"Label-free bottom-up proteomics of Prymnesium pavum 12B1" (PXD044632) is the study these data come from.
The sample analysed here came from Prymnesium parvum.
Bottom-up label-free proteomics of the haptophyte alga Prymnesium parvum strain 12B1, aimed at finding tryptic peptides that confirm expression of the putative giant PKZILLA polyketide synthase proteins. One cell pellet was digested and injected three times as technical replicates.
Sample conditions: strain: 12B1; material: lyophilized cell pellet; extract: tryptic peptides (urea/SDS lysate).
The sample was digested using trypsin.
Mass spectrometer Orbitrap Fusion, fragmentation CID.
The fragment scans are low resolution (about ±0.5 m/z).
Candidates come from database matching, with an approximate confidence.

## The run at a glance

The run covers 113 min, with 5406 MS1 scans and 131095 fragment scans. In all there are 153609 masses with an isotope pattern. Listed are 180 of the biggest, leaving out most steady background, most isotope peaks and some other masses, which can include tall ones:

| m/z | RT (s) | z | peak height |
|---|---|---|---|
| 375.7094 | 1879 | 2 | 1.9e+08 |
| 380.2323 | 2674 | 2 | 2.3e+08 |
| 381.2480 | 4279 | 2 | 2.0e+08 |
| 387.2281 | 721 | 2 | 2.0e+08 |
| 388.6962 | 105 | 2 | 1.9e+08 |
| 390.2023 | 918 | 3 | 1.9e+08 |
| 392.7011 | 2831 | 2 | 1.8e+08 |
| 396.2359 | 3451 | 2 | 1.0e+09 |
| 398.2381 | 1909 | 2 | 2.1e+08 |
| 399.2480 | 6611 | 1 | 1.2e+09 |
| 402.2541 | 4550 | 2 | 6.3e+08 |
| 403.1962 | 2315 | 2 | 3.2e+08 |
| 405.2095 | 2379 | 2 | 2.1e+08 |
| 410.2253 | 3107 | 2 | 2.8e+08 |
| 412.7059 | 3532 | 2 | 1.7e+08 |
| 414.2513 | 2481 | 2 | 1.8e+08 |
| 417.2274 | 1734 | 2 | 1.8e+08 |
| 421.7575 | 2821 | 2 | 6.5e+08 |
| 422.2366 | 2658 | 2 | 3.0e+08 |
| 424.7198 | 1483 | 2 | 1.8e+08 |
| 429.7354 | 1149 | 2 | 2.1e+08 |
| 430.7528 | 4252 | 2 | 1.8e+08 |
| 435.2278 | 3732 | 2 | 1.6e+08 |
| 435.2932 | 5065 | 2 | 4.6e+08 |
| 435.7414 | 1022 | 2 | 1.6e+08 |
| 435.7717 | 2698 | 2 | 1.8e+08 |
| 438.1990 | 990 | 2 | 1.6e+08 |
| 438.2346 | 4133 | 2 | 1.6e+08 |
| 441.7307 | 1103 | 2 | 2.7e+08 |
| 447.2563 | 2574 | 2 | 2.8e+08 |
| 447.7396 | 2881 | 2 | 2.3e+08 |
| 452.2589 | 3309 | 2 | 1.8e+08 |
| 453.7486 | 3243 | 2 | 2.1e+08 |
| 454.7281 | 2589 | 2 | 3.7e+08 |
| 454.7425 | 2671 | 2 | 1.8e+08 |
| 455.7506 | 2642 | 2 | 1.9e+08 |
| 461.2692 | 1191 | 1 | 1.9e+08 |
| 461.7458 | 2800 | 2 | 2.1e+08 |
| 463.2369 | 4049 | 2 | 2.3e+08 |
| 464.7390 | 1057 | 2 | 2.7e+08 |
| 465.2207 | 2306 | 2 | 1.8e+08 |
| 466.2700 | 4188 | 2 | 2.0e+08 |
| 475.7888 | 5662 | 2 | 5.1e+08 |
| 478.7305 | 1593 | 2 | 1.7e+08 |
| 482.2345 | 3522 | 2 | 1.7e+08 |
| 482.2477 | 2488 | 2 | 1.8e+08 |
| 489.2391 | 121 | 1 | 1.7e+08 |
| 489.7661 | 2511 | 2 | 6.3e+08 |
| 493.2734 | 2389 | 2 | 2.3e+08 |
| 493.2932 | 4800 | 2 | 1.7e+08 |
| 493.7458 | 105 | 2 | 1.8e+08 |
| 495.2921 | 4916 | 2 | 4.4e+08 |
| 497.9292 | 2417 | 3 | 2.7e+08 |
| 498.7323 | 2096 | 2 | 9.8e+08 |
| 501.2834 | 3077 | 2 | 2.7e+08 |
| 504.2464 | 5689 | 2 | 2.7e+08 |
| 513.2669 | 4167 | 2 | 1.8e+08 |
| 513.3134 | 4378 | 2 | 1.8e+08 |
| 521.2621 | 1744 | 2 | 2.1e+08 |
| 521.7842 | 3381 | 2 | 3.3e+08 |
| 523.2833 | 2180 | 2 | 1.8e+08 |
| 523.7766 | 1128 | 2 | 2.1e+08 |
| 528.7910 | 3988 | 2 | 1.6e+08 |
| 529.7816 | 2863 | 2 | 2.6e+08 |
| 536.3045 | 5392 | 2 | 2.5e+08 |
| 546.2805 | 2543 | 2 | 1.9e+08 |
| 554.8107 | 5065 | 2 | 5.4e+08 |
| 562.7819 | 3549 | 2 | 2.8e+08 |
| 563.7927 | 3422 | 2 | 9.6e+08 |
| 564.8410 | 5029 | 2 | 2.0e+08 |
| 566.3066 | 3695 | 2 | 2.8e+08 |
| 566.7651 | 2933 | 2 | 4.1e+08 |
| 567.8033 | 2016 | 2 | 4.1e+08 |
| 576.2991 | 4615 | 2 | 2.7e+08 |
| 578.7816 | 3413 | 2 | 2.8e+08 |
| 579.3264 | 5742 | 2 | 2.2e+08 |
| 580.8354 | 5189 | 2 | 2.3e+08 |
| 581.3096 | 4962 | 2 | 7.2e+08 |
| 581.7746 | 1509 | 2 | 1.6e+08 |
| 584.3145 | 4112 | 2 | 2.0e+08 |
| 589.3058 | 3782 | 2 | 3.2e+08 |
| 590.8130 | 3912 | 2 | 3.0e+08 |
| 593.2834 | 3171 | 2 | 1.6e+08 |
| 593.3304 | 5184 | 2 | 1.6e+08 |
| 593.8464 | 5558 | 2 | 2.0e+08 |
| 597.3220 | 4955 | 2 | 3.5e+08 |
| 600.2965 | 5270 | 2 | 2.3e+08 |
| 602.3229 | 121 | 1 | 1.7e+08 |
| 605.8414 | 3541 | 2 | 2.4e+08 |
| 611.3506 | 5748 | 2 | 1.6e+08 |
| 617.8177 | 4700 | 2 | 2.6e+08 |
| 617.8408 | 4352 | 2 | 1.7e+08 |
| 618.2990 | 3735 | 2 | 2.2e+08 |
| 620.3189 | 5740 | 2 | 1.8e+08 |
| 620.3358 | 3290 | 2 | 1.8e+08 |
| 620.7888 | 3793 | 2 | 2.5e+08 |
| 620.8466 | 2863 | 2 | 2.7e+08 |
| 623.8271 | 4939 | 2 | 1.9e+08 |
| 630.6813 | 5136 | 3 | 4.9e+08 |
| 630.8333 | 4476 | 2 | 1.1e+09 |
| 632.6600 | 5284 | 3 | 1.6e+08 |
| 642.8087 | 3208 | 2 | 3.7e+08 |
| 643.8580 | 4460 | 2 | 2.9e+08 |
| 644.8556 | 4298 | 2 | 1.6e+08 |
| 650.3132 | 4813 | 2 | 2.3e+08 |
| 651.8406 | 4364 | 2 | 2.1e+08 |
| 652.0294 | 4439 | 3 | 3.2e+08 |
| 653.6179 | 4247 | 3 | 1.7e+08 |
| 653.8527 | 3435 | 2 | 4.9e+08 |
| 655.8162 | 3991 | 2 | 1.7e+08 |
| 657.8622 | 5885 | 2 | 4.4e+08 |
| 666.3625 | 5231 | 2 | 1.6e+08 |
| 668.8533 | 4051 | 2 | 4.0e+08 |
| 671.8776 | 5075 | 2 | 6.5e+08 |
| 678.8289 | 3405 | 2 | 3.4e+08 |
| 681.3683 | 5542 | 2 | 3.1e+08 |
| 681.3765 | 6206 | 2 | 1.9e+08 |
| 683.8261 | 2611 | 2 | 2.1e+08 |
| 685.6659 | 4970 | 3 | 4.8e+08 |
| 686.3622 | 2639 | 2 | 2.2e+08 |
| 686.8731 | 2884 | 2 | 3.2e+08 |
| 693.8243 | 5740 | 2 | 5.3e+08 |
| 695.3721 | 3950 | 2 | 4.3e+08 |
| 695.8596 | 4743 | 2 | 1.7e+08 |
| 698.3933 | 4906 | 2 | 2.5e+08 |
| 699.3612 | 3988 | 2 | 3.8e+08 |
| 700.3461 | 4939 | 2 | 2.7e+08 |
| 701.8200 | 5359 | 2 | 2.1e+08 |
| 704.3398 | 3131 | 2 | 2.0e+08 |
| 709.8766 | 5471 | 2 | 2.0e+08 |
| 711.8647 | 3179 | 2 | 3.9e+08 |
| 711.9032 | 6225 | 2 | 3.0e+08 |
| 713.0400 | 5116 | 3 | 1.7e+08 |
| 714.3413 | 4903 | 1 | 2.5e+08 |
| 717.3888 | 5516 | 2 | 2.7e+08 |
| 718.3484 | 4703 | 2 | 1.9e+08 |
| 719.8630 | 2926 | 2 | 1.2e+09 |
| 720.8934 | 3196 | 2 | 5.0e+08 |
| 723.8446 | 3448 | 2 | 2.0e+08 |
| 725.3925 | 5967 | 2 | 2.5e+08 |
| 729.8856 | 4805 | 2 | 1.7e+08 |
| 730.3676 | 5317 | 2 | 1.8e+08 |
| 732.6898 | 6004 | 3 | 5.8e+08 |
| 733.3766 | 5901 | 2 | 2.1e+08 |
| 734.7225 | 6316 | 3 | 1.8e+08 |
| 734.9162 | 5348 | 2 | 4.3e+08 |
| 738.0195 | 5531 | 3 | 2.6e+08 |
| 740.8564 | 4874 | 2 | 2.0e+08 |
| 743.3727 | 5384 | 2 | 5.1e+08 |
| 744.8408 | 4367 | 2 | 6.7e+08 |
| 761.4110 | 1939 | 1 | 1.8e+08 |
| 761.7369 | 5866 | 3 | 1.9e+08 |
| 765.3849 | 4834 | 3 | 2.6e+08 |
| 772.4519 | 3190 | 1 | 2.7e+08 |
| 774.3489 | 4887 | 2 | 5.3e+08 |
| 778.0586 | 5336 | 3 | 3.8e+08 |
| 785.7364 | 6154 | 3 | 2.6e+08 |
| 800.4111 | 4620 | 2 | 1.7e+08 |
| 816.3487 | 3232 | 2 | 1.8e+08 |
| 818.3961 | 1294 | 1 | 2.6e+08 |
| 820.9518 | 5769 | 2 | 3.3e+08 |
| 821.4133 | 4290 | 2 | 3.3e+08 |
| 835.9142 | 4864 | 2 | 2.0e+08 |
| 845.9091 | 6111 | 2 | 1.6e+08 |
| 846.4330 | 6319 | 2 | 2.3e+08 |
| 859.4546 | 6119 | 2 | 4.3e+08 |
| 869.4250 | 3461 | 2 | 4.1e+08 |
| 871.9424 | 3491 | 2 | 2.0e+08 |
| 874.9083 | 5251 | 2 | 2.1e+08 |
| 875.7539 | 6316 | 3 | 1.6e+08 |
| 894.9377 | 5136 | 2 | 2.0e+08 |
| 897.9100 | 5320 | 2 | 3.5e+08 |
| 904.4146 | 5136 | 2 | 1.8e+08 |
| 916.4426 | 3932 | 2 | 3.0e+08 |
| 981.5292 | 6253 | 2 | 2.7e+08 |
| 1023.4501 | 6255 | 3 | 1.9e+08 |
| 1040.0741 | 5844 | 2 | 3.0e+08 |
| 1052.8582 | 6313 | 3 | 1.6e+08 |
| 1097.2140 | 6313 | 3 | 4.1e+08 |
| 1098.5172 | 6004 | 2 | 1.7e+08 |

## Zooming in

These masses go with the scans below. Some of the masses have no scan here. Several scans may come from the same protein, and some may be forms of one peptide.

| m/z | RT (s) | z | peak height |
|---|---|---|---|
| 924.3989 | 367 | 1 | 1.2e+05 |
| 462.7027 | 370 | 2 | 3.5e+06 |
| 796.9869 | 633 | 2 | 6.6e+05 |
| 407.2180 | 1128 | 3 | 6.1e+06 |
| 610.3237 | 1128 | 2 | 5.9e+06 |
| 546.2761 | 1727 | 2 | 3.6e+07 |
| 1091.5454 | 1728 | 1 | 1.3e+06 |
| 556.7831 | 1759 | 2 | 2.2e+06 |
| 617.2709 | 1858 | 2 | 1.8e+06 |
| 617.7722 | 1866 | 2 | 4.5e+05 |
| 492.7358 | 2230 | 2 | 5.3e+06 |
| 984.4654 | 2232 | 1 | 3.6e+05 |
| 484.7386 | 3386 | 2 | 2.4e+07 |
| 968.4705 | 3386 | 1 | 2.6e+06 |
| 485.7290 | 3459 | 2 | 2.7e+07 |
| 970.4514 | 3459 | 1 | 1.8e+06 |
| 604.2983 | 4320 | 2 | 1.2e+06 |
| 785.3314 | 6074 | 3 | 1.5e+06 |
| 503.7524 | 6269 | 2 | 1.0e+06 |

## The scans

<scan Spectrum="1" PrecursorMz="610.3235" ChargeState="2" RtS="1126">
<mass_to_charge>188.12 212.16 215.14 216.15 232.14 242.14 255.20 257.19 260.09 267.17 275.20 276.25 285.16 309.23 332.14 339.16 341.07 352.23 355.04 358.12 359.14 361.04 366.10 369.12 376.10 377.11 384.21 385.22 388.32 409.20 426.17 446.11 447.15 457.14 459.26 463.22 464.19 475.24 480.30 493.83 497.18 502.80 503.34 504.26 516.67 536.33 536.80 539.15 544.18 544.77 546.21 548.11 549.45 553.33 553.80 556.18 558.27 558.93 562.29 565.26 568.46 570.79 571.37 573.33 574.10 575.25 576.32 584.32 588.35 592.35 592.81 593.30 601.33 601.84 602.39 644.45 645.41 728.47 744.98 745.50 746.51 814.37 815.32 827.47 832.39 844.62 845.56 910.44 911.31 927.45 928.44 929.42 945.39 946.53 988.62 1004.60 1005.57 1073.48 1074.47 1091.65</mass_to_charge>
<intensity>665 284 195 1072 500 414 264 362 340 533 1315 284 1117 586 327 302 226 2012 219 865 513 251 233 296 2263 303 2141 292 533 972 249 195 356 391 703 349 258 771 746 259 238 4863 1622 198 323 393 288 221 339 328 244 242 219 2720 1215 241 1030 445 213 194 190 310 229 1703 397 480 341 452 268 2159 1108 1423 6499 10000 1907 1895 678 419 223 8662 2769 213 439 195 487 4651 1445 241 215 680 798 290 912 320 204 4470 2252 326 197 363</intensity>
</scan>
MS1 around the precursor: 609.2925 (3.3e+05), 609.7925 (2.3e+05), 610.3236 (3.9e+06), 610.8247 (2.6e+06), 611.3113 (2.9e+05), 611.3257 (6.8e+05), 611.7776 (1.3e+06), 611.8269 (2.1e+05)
Match: NTC(cam)VTANAIKK, probability 99%
Source protein: 60S ribosomal protein L17 (AB1Y20_017522, A0AB34JNP1)
Explained peaks: 745.50 [y7], 601.33 [precursor-H2O++], 502.80 [y9++], 844.62 [y8], 1004.60 [y9], 746.51 [y7 M+1], 553.33 [y10++], 376.10 [b3], 1005.57 [y9 M+1], 644.45 [y6], 573.33 [y5], 845.56 [y8 M+1], 275.20 [y2], 216.15 [b2], 558.27 [b5-H2O], 945.39 [b9], 358.12 [b3-H2O], 928.44 [b9-NH3], 475.24 [b4], 927.45 [b9-H2O], 645.41 [y6 M+1], 188.12 [a2], 388.32 [y3], 832.39 [b8], 815.32 [b8-NH3], 728.47 [y7-NH3], 457.14 [b4-H2O], 257.19 [y2-H2O], 447.15 [a4], 576.32 [b5], 1073.48 [b10], 946.53 [b9 M+1], 377.11 [b3 M+1], 929.42 [b9-NH3 M+1], 814.37 [b8-H2O], 1074.47 [b10 M+1]

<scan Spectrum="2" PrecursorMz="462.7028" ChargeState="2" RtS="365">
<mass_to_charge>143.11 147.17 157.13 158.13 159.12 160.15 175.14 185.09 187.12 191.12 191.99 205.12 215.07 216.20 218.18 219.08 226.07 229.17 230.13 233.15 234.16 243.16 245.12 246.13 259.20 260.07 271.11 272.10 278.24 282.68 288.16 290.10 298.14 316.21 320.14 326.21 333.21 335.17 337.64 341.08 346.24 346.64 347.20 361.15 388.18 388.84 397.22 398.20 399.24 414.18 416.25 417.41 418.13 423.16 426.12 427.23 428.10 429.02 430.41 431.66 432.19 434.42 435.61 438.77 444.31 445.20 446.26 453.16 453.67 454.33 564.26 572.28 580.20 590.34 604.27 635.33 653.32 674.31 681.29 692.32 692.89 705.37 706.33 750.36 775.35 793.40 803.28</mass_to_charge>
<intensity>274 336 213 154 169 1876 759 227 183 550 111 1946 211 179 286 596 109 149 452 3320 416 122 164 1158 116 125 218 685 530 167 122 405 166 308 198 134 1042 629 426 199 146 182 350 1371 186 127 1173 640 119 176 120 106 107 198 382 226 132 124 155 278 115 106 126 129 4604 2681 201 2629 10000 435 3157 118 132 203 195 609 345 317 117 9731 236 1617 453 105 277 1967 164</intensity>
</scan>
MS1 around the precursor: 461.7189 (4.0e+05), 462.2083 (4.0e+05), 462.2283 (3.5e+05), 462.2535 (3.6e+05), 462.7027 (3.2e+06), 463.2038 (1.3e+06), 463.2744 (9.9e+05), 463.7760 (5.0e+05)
Match: MTGATQC(cam)R, probability 99%
Source protein: 60S ribosomal protein L17 (AB1Y20_017522, A0AB34JNP1)
Explained peaks: 453.67 [precursor-H2O++], 692.32 [y6], 233.15 [b2], 564.26 [y4], 793.40 [y7], 205.12 [a2], 361.15 [b4], 397.22 [y7++], 333.21 [a4], 175.14 [y1], 272.10 [b3-H2O], 335.17 [y2], 635.33 [y5], 290.10 [b3], 674.31 [y6-H2O], 775.35 [y7-H2O], 157.13 [y1-H2O], 215.07 [b2-H2O], 590.34 [b6]

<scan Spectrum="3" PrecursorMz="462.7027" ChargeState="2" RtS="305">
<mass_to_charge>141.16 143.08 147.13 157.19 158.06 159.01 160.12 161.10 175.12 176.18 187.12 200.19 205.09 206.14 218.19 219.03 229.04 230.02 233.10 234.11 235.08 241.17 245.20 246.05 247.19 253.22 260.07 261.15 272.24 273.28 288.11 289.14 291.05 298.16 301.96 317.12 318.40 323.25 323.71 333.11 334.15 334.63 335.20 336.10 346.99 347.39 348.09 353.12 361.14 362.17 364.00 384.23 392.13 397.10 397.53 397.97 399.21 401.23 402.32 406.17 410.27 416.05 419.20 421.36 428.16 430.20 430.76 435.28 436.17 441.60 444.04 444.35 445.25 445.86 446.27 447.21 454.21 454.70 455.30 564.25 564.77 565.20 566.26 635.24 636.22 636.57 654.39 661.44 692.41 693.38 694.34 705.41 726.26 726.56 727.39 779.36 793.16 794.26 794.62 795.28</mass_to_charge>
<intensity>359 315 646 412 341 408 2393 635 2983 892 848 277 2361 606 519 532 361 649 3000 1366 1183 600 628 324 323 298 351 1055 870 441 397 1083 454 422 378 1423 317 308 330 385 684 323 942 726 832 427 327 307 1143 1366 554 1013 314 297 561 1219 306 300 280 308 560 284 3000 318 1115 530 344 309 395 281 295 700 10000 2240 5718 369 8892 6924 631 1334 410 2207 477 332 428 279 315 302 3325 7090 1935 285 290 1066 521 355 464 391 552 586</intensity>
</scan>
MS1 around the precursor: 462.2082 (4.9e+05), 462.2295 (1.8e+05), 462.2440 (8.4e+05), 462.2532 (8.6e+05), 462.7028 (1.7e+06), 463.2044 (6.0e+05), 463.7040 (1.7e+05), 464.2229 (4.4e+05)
The same precursor as scan 2. The peaks in common include scan 2's b2, b4, y1, y2, y4 and y6.
Match: MTGATQC(cam)R, probability 99%
Source protein: 60S ribosomal protein L17 (AB1Y20_017522, A0AB34JNP1)
Explained peaks: 445.25 [y3-H2O], 692.41 [y6], 233.10 [b2], 175.12 [y1], 205.09 [a2], 317.12 [y2-H2O], 564.25 [y4], 361.14 [b4], 335.20 [y2], 272.24 [b3-H2O]

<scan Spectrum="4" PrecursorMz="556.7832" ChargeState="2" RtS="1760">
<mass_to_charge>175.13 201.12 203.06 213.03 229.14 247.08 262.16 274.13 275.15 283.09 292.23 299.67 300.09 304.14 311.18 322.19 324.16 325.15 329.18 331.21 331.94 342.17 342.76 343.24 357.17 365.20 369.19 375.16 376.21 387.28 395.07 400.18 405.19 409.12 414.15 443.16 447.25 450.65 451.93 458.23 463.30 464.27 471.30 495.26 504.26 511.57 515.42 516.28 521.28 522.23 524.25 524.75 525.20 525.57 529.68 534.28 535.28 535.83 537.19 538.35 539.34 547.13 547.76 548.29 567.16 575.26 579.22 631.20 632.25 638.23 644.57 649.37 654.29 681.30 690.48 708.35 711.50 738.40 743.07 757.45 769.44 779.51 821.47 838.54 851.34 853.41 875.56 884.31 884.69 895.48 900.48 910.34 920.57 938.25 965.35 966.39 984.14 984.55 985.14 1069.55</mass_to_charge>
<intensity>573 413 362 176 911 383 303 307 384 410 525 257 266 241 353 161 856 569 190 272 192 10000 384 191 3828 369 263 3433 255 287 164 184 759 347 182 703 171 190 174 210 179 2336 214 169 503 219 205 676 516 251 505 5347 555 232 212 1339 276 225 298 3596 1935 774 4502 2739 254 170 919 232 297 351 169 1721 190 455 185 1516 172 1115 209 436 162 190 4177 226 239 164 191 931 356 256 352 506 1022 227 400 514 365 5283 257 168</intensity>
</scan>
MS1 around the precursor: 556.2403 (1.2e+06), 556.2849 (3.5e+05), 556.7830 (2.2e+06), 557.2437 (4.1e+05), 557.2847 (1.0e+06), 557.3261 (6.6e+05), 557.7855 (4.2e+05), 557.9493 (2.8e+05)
Match: KYLEDVM(ox)AK, probability 99%
Source protein: 60S ribosomal protein L17 (AB1Y20_017522, A0AB34JNP1)
Explained peaks: 984.55 [y8], 547.76 [precursor-H2O++], 821.47 [y7], 464.27 [y4], 649.37 [b5], 708.35 [y6], 534.28 [b4], 579.22 [y5], 405.19 [b3], 516.28 [b4-H2O], 292.23 [b2], 201.12 [y2-NH3], 275.15 [b2-NH3], 365.20 [y3], 274.13 [b2-H2O], 632.25 [b5-NH3], 387.28 [b3-H2O], 535.28 [b4 M+1], 895.48 [b7]

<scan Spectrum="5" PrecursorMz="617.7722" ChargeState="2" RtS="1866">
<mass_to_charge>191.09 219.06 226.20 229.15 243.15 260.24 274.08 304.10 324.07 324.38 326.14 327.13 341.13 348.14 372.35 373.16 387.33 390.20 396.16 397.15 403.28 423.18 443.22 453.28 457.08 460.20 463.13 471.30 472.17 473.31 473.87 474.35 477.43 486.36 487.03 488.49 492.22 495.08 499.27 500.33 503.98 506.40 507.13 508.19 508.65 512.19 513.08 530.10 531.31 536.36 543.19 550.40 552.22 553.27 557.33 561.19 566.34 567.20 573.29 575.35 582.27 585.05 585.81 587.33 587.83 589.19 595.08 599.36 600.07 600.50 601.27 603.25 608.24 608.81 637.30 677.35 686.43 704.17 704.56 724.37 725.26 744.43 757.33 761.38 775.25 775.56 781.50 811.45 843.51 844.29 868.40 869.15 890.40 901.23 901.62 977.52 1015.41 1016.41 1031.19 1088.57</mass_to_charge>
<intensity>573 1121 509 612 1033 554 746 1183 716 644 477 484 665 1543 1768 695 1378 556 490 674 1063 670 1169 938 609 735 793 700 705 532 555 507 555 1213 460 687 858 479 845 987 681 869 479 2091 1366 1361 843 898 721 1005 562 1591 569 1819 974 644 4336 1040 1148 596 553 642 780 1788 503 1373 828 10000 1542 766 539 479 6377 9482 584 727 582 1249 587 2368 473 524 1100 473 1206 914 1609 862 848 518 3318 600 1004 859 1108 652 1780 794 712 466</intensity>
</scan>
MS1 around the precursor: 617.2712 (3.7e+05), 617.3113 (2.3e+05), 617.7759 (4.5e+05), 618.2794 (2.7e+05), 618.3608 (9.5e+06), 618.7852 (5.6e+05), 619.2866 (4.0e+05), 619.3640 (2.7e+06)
Match: MSFGSSSSGATSK selected as M+1, probability 99%
Source protein: Nitronate monooxygenase domain-containing protein (AB1Y20_023529, A0AB34JET3)
Explained peaks: 608.24 [precursor-H2O++], 868.40 [y10], 724.37 [y8], 508.19 [y11++], 1015.41 [y11], 550.40 [y6], 348.14 [b3-H2O], 219.06 [b2], 811.45 [y9], 492.22 [b5-H2O], 1016.41 [y11 M+1], 463.13 [y5], 423.18 [b4], 637.30 [y7], 191.09 [a2], 725.26 [y8 M+1]

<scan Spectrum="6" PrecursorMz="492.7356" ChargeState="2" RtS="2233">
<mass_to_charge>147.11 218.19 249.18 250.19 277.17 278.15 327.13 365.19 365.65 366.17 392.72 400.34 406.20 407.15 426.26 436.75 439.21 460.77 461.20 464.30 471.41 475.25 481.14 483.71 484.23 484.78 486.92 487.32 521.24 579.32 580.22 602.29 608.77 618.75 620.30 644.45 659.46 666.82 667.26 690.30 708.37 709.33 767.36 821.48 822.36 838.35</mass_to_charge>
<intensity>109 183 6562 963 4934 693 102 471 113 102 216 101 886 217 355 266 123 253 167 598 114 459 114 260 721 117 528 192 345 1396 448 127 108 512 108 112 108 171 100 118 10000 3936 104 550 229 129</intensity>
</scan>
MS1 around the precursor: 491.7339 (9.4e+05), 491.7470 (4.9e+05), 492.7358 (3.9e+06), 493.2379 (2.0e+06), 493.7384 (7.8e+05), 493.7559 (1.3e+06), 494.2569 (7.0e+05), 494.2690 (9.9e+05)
Against scan 4, the neutral mass is about 128.10 Da lighter. The peaks in common include that scan's y3, y4, y5, y6 and y7. Moved by the same mass: scan 4's b3 to 277.17 (b2 here), b4 to 406.20 (b3 here), b5 to 521.24 (b4 here), b7 to 767.36 (b6 here).
Match: YLEDVM(ox)AK, probability 99%
Source protein: 60S ribosomal protein L17 (AB1Y20_017522, A0AB34JNP1)
Explained peaks: 708.37 [y6], 249.18 [a2], 277.17 [b2], 709.33 [y6 M+1], 579.32 [y5], 406.20 [b3], 464.30 [y4], 821.48 [y7], 365.19 [y3], 580.22 [y5 M+1], 521.24 [b4], 483.71 [precursor-H2O++], 822.36 [y7 M+1], 407.15 [b3 M+1], 218.19 [y2], 767.36 [b6]

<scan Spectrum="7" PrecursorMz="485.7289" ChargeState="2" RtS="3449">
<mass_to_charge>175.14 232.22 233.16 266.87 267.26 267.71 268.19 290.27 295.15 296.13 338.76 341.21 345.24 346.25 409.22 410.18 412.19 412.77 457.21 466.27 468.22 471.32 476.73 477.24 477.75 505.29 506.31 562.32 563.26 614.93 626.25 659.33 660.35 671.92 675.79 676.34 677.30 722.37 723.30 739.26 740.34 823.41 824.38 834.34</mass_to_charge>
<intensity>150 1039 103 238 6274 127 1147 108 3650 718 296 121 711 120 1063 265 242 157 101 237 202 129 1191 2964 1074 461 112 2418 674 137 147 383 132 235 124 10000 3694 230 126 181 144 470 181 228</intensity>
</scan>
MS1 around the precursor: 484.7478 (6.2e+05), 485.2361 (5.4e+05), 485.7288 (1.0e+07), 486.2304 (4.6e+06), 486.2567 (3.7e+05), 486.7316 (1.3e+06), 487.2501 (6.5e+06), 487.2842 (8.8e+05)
Match: FFNGC(cam)IGR, probability 99%
Source protein: 60S ribosomal protein L17 (AB1Y20_017522, A0AB34JNP1)
Explained peaks: 676.34 [y6], 267.26 [a2], 677.30 [y6 M+1], 295.15 [b2], 562.32 [y5], 476.73 [precursor-H2O++], 409.22 [b3], 232.22 [y2], 345.24 [y3], 563.26 [y5 M+1], 823.41 [y7], 505.29 [y4], 659.33 [y6-NH3], 338.76 [y6++], 410.18 [b3 M+1], 412.19 [y7++], 466.27 [b4], 722.37 [b6-NH3], 824.38 [y7 M+1], 175.14 [y1], 626.25 [b5], 660.35 [y6-NH3 M+1], 723.30 [b6-NH3 M+1], 506.31 [y4 M+1]

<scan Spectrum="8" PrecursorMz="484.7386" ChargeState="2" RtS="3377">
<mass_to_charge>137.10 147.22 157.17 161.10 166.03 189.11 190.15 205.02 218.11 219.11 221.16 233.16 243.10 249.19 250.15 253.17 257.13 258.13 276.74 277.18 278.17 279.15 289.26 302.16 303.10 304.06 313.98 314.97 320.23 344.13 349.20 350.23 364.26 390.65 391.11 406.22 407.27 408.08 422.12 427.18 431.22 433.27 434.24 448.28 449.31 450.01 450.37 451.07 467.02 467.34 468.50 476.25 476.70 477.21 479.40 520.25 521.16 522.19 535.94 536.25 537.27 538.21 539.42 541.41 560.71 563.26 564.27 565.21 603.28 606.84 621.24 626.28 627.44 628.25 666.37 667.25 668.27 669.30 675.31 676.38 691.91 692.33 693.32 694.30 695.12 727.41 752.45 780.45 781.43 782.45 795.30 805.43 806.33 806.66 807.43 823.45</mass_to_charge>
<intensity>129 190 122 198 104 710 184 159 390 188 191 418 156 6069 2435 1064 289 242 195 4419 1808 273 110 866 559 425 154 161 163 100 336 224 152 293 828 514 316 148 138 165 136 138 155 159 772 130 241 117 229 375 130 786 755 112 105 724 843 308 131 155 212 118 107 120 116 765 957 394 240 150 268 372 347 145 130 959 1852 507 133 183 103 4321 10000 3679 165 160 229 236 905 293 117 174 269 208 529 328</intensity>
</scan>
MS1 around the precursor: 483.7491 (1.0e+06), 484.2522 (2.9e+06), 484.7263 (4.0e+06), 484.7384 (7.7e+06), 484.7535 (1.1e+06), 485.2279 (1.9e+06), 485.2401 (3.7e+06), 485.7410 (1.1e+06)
Against scan 6, this peptide measures about 15.99 Da lighter. Recurring here: scan 6's b2, b3, b4 and y2. Shifted by that mass: that scan's y3 to 349.20, y5 to 563.26, y6 to 692.33.
Match: YLEDVMAK, probability 99%
Source protein: 60S ribosomal protein L17 (AB1Y20_017522, A0AB34JNP1)
Explained peaks: 249.19 [a2], 277.18 [b2], 692.33 [y6], 521.16 [b4], 563.26 [y5], 406.22 [b3], 218.11 [y2], 349.20 [y3], 522.19 [b4 M+1]

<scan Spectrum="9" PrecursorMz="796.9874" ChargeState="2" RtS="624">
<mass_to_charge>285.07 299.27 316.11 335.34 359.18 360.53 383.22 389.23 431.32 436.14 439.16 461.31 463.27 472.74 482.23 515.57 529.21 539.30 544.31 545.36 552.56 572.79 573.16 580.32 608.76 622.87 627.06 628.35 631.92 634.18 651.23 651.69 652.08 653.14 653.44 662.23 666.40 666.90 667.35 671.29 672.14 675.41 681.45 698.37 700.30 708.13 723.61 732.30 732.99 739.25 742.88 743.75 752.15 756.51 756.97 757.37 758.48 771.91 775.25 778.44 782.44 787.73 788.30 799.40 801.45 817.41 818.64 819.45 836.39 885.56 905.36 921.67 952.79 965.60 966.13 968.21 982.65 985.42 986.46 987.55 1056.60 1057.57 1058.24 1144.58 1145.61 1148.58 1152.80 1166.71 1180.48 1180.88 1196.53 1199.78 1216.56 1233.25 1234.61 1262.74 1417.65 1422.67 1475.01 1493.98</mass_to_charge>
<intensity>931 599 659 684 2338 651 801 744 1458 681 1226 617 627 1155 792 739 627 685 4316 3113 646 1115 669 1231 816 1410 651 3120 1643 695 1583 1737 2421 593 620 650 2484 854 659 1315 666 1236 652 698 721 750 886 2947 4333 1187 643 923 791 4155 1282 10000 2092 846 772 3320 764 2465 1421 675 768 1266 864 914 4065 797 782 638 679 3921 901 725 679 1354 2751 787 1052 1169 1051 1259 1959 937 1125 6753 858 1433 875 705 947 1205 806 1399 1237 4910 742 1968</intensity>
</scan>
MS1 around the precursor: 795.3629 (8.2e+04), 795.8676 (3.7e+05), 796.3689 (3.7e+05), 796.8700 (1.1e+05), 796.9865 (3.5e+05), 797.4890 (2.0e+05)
Match: VALLLPEWRRALR, probability 40%
Source protein: Uncharacterized protein (AB1Y20_023333, A0AB34JF19), if the peptide is right
Explained peaks: 1422.67 [y11], 986.46 [y7], 787.73 [precursor-H2O++], 359.18 [y3], 1493.98 [y12], 671.29 [y5], 1216.56 [b10-H2O], 1196.53 [y9], 1234.61 [b10], 482.23 [a5], 987.55 [y7 M+1], 672.14 [y5 M+1]

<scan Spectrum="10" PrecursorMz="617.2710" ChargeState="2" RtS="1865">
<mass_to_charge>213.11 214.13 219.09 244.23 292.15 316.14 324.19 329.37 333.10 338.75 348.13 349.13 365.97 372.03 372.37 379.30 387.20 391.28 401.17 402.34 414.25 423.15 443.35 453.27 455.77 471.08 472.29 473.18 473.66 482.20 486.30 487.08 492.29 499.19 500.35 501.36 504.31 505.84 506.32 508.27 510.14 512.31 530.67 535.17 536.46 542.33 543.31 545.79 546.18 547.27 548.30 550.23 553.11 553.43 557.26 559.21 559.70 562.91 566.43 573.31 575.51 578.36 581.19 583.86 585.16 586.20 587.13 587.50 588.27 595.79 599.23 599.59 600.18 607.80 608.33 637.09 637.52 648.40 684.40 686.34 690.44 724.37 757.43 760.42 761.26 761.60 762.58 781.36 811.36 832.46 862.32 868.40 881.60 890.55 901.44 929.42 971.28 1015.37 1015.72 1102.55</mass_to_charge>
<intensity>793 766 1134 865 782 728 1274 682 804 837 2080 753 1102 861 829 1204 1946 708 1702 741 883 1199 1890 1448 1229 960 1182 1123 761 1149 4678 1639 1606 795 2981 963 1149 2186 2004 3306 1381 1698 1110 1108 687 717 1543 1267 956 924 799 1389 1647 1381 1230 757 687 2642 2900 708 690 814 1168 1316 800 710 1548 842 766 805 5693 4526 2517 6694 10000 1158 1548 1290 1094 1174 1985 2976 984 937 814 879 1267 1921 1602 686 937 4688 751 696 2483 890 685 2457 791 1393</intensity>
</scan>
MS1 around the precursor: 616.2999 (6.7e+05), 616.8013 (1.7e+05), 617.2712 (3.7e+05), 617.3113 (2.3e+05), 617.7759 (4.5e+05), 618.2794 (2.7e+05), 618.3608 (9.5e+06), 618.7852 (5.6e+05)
Match: MSFGSSSSGATSK, probability 99%
Source protein: Nitronate monooxygenase domain-containing protein (AB1Y20_023529, A0AB34JET3)
Explained peaks: 608.33 [precursor-H2O++], 868.40 [y10], 508.27 [y11++], 724.37 [y8], 1015.37 [y11], 348.13 [b3-H2O], 492.29 [b5-H2O], 811.36 [y9], 1102.55 [y12], 550.23 [y6], 510.14 [b5], 423.15 [b4], 482.20 [a5], 219.09 [b2], 365.97 [b3], 684.40 [b7]

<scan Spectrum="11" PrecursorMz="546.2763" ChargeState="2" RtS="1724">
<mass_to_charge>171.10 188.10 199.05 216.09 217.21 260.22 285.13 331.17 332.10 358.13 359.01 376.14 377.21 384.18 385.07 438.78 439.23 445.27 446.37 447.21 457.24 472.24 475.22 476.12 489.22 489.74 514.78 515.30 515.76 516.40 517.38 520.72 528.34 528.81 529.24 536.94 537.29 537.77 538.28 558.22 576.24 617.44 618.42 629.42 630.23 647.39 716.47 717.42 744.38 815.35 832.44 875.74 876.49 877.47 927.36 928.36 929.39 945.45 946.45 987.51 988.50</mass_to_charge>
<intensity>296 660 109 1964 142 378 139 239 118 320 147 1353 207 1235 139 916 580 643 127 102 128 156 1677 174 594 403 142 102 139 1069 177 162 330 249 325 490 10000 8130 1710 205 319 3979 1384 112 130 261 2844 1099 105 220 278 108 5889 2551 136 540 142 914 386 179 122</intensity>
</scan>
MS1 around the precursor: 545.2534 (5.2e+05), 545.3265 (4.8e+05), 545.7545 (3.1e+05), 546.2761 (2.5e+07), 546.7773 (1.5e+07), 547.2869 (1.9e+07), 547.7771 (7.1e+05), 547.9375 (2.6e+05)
Relative to scan 1, the neutral mass is about 128.09 Da lighter. The peaks in common include that scan's b2, b3, b4, b5, b8 and b9. Moved by the same mass: that scan's y3 to 260.22 (y2 here), y5 to 445.27 (y4 here), y6 to 516.40 (y5 here), y7 to 617.44 (y6 here), y8 to 716.47 (y7 here).
Match: NTC(cam)VTANAIK, probability 99%
Source protein: 60S ribosomal protein L17 (AB1Y20_017522, A0AB34JNP1)
Explained peaks: 537.29 [precursor-H2O++], 876.49 [y8], 617.44 [y6], 716.47 [y7], 877.47 [y8 M+1], 216.09 [b2], 475.22 [b4], 618.42 [y6 M+1], 376.14 [b3], 717.42 [y7 M+1], 516.40 [y5], 438.78 [y8++], 945.45 [b9], 188.10 [a2], 445.27 [y4], 489.22 [y9++], 928.36 [b9-NH3], 946.45 [b9 M+1], 260.22 [y2], 358.13 [b3-H2O], 576.24 [b5], 832.44 [b8], 647.39 [b6], 331.17 [y3], 815.35 [b8-NH3], 377.21 [b3 M+1], 558.22 [b5-H2O], 517.38 [y5 M+1], 476.12 [b4 M+1], 929.39 [b9-NH3 M+1], 446.37 [y4 M+1]

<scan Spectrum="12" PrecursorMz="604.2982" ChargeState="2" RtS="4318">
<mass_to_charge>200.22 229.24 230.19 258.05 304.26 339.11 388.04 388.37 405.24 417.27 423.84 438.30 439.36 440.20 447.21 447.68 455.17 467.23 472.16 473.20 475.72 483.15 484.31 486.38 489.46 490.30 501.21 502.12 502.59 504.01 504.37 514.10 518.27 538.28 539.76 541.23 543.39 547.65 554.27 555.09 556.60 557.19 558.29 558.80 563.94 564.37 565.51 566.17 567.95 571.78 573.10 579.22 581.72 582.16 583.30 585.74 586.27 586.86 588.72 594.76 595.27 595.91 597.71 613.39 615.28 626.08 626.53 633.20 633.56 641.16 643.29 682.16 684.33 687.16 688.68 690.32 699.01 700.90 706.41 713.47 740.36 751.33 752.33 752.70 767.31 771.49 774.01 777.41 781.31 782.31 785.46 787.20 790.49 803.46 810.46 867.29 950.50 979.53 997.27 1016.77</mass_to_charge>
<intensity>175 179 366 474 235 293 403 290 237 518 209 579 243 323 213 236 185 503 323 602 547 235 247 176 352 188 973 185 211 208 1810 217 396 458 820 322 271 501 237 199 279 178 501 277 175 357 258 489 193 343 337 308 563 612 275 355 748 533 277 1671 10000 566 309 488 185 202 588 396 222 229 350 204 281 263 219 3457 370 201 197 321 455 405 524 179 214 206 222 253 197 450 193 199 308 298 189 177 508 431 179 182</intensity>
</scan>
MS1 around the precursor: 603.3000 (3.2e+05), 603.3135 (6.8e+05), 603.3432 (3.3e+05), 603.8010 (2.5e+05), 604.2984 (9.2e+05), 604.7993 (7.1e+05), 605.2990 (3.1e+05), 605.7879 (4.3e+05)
Match: QEFLGESLER, probability 99%
Source protein: Uncharacterized protein (AB1Y20_006472, A0AB34J0R2)
Explained peaks: 595.27 [precursor-H2O++], 690.32 [y6], 504.37 [y4], 501.21 [b4-NH3], 417.27 [y3], 950.50 [y8], 558.29 [b5-NH3], 258.05 [b2], 518.27 [b4], 230.19 [a2], 803.46 [y7], 405.24 [b3], 304.26 [y2], 502.12 [b4-NH3 M+1]

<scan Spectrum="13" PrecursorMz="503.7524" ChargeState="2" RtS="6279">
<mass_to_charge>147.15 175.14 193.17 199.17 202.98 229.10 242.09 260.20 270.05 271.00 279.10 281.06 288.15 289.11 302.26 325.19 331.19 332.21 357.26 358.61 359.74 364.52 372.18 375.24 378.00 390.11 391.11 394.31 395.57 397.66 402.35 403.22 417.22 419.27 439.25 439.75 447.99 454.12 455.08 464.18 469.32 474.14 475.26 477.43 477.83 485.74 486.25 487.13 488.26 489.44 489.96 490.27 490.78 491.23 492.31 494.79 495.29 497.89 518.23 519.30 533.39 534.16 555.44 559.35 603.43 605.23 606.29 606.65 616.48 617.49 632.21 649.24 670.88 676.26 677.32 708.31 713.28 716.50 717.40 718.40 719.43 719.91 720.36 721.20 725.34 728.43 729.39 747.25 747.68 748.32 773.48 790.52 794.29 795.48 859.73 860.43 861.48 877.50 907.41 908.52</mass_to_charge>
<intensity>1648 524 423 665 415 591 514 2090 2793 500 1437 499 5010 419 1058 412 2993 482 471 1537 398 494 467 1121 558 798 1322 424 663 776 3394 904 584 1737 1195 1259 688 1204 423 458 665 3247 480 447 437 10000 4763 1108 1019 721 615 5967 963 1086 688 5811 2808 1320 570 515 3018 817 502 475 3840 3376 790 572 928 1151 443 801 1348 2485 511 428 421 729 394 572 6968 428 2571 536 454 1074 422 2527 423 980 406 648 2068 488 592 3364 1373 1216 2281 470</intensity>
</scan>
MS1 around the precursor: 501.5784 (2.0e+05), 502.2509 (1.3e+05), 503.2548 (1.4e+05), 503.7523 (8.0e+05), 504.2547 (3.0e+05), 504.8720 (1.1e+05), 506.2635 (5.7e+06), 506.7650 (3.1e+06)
Match: (ac)-SSAWMAALK, probability 99%
Source protein: Nitronate monooxygenase domain-containing protein (AB1Y20_023529, A0AB34JET3)
Explained peaks: 719.43 [y6], 494.79 [precursor-H2O++], 288.15 [b3], 402.35 [y4], 605.23 [b5], 860.43 [b8], 474.14 [b4], 533.39 [y5], 331.19 [y3], 270.05 [b3-H2O], 747.25 [b7], 676.26 [b6], 260.20 [y2], 147.15 [y1], 861.48 [b8 M+1], 877.50 [y8], 439.25 [y8++], 403.22 [y4 M+1], 606.29 [b5 M+1], 199.17 [b2-H2O], 790.52 [y7], 677.32 [b6 M+1], 475.26 [b4 M+1]

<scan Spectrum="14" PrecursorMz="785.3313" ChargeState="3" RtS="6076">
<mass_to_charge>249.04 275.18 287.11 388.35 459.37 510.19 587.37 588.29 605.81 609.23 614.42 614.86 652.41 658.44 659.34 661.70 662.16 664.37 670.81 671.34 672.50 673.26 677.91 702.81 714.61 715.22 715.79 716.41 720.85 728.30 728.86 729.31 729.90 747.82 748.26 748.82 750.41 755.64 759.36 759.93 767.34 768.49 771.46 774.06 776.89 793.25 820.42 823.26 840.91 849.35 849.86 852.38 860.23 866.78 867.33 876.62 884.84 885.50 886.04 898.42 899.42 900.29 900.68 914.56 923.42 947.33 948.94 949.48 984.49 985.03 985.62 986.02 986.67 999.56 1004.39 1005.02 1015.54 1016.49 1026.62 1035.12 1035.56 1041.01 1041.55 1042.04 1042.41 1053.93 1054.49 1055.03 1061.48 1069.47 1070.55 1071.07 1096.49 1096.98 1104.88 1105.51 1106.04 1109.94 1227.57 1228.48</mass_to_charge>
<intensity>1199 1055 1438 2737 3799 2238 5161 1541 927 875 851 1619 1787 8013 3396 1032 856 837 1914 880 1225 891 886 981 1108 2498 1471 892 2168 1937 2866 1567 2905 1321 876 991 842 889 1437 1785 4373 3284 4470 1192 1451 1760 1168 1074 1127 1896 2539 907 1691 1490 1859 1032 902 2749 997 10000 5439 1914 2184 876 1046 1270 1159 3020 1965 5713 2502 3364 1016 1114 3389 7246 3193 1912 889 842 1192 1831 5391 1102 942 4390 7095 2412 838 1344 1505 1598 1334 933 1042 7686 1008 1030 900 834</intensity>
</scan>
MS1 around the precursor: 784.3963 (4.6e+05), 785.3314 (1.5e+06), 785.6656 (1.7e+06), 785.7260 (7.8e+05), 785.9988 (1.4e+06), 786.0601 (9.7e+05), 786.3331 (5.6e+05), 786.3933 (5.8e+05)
Match: not identified

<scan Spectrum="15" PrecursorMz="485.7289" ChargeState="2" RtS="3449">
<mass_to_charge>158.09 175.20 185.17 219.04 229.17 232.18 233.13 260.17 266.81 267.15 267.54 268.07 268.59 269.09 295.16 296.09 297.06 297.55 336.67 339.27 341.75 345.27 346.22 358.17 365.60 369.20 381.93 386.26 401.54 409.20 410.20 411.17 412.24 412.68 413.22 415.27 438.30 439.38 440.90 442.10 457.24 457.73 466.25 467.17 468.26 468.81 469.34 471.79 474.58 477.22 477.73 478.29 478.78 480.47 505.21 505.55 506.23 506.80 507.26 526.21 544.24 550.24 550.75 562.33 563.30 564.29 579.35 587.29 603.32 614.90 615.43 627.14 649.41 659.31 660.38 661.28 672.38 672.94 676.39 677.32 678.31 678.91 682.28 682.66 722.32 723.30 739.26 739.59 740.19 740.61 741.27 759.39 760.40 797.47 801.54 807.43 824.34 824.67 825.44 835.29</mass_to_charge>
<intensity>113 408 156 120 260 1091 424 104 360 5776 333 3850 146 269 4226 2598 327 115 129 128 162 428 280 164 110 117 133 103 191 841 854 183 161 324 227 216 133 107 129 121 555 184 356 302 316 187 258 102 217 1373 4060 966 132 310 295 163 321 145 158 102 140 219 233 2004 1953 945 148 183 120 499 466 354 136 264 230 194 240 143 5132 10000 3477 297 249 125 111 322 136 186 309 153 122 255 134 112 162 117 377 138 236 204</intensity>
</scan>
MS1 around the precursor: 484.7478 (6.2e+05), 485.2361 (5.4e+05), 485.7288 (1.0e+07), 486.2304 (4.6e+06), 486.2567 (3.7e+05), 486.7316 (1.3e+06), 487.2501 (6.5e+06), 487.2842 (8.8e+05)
Same precursor as scan 7 and at about the same time. Shared peaks include scan 7's b3, b4, y1, y2, y3, y4, y5 and y6.
Match: FFNGC(cam)IGR, probability 99%
Source protein: 60S ribosomal protein L17 (AB1Y20_017522, A0AB34JNP1)
Explained peaks: 267.15 [a2], 676.39 [y6], 295.16 [b2], 562.33 [y5], 232.18 [y2], 409.20 [b3], 345.27 [y3], 175.20 [y1], 466.25 [b4], 505.21 [y4], 659.31 [y6-NH3]

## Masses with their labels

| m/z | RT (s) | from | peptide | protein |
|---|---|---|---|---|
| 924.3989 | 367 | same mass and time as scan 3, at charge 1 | MTGATQC(cam)R | 60S ribosomal protein L17 (A0AB34JNP1) |
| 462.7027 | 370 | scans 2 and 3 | MTGATQC(cam)R | 60S ribosomal protein L17 (A0AB34JNP1) |
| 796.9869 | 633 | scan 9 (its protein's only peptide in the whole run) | VALLLPEWRRALR (only a guess) | Uncharacterized protein (A0AB34JF19), if the peptide is right (rests on one peptide) |
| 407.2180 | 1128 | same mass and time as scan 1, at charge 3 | NTC(cam)VTANAIKK | 60S ribosomal protein L17 (A0AB34JNP1) |
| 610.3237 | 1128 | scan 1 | NTC(cam)VTANAIKK | 60S ribosomal protein L17 (A0AB34JNP1) |
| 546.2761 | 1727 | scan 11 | NTC(cam)VTANAIK | 60S ribosomal protein L17 (A0AB34JNP1) |
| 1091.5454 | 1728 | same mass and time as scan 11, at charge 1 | NTC(cam)VTANAIK | 60S ribosomal protein L17 (A0AB34JNP1) |
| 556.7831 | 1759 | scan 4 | KYLEDVM(ox)AK | 60S ribosomal protein L17 (A0AB34JNP1) |
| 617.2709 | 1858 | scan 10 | MSFGSSSSGATSK | Nitronate monooxygenase domain-containing protein (A0AB34JET3) |
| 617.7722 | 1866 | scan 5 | MSFGSSSSGATSK selected as M+1 | Nitronate monooxygenase domain-containing protein (A0AB34JET3) |
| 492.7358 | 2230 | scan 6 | YLEDVM(ox)AK | 60S ribosomal protein L17 (A0AB34JNP1) |
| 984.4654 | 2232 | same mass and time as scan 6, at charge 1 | YLEDVM(ox)AK | 60S ribosomal protein L17 (A0AB34JNP1) |
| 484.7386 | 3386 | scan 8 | YLEDVMAK | 60S ribosomal protein L17 (A0AB34JNP1) |
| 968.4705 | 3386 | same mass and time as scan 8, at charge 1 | YLEDVMAK | 60S ribosomal protein L17 (A0AB34JNP1) |
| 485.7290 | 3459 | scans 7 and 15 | FFNGC(cam)IGR | 60S ribosomal protein L17 (A0AB34JNP1) |
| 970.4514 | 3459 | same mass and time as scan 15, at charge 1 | FFNGC(cam)IGR | 60S ribosomal protein L17 (A0AB34JNP1) |
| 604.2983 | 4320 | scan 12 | QEFLGESLER | Uncharacterized protein (A0AB34J0R2) |
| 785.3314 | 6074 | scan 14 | not assigned | - |
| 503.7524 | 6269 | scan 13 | (ac)-SSAWMAALK | Nitronate monooxygenase domain-containing protein (A0AB34JET3) |

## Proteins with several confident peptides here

- Scans 1, 2, 3, 4, 6, 7, 8, 11 and 15: 6 peptides of 60S ribosomal protein L17 (AB1Y20_017522, A0AB34JNP1). These scans cover residues 28-38, 46-54, 62-69 and 75-82 of its 185 residues.
- Scans 5, 10 and 13: 2 peptides of Nitronate monooxygenase domain-containing protein (AB1Y20_023529, A0AB34JET3). These scans cover residues 2-10 and 268-280 of its 321 residues.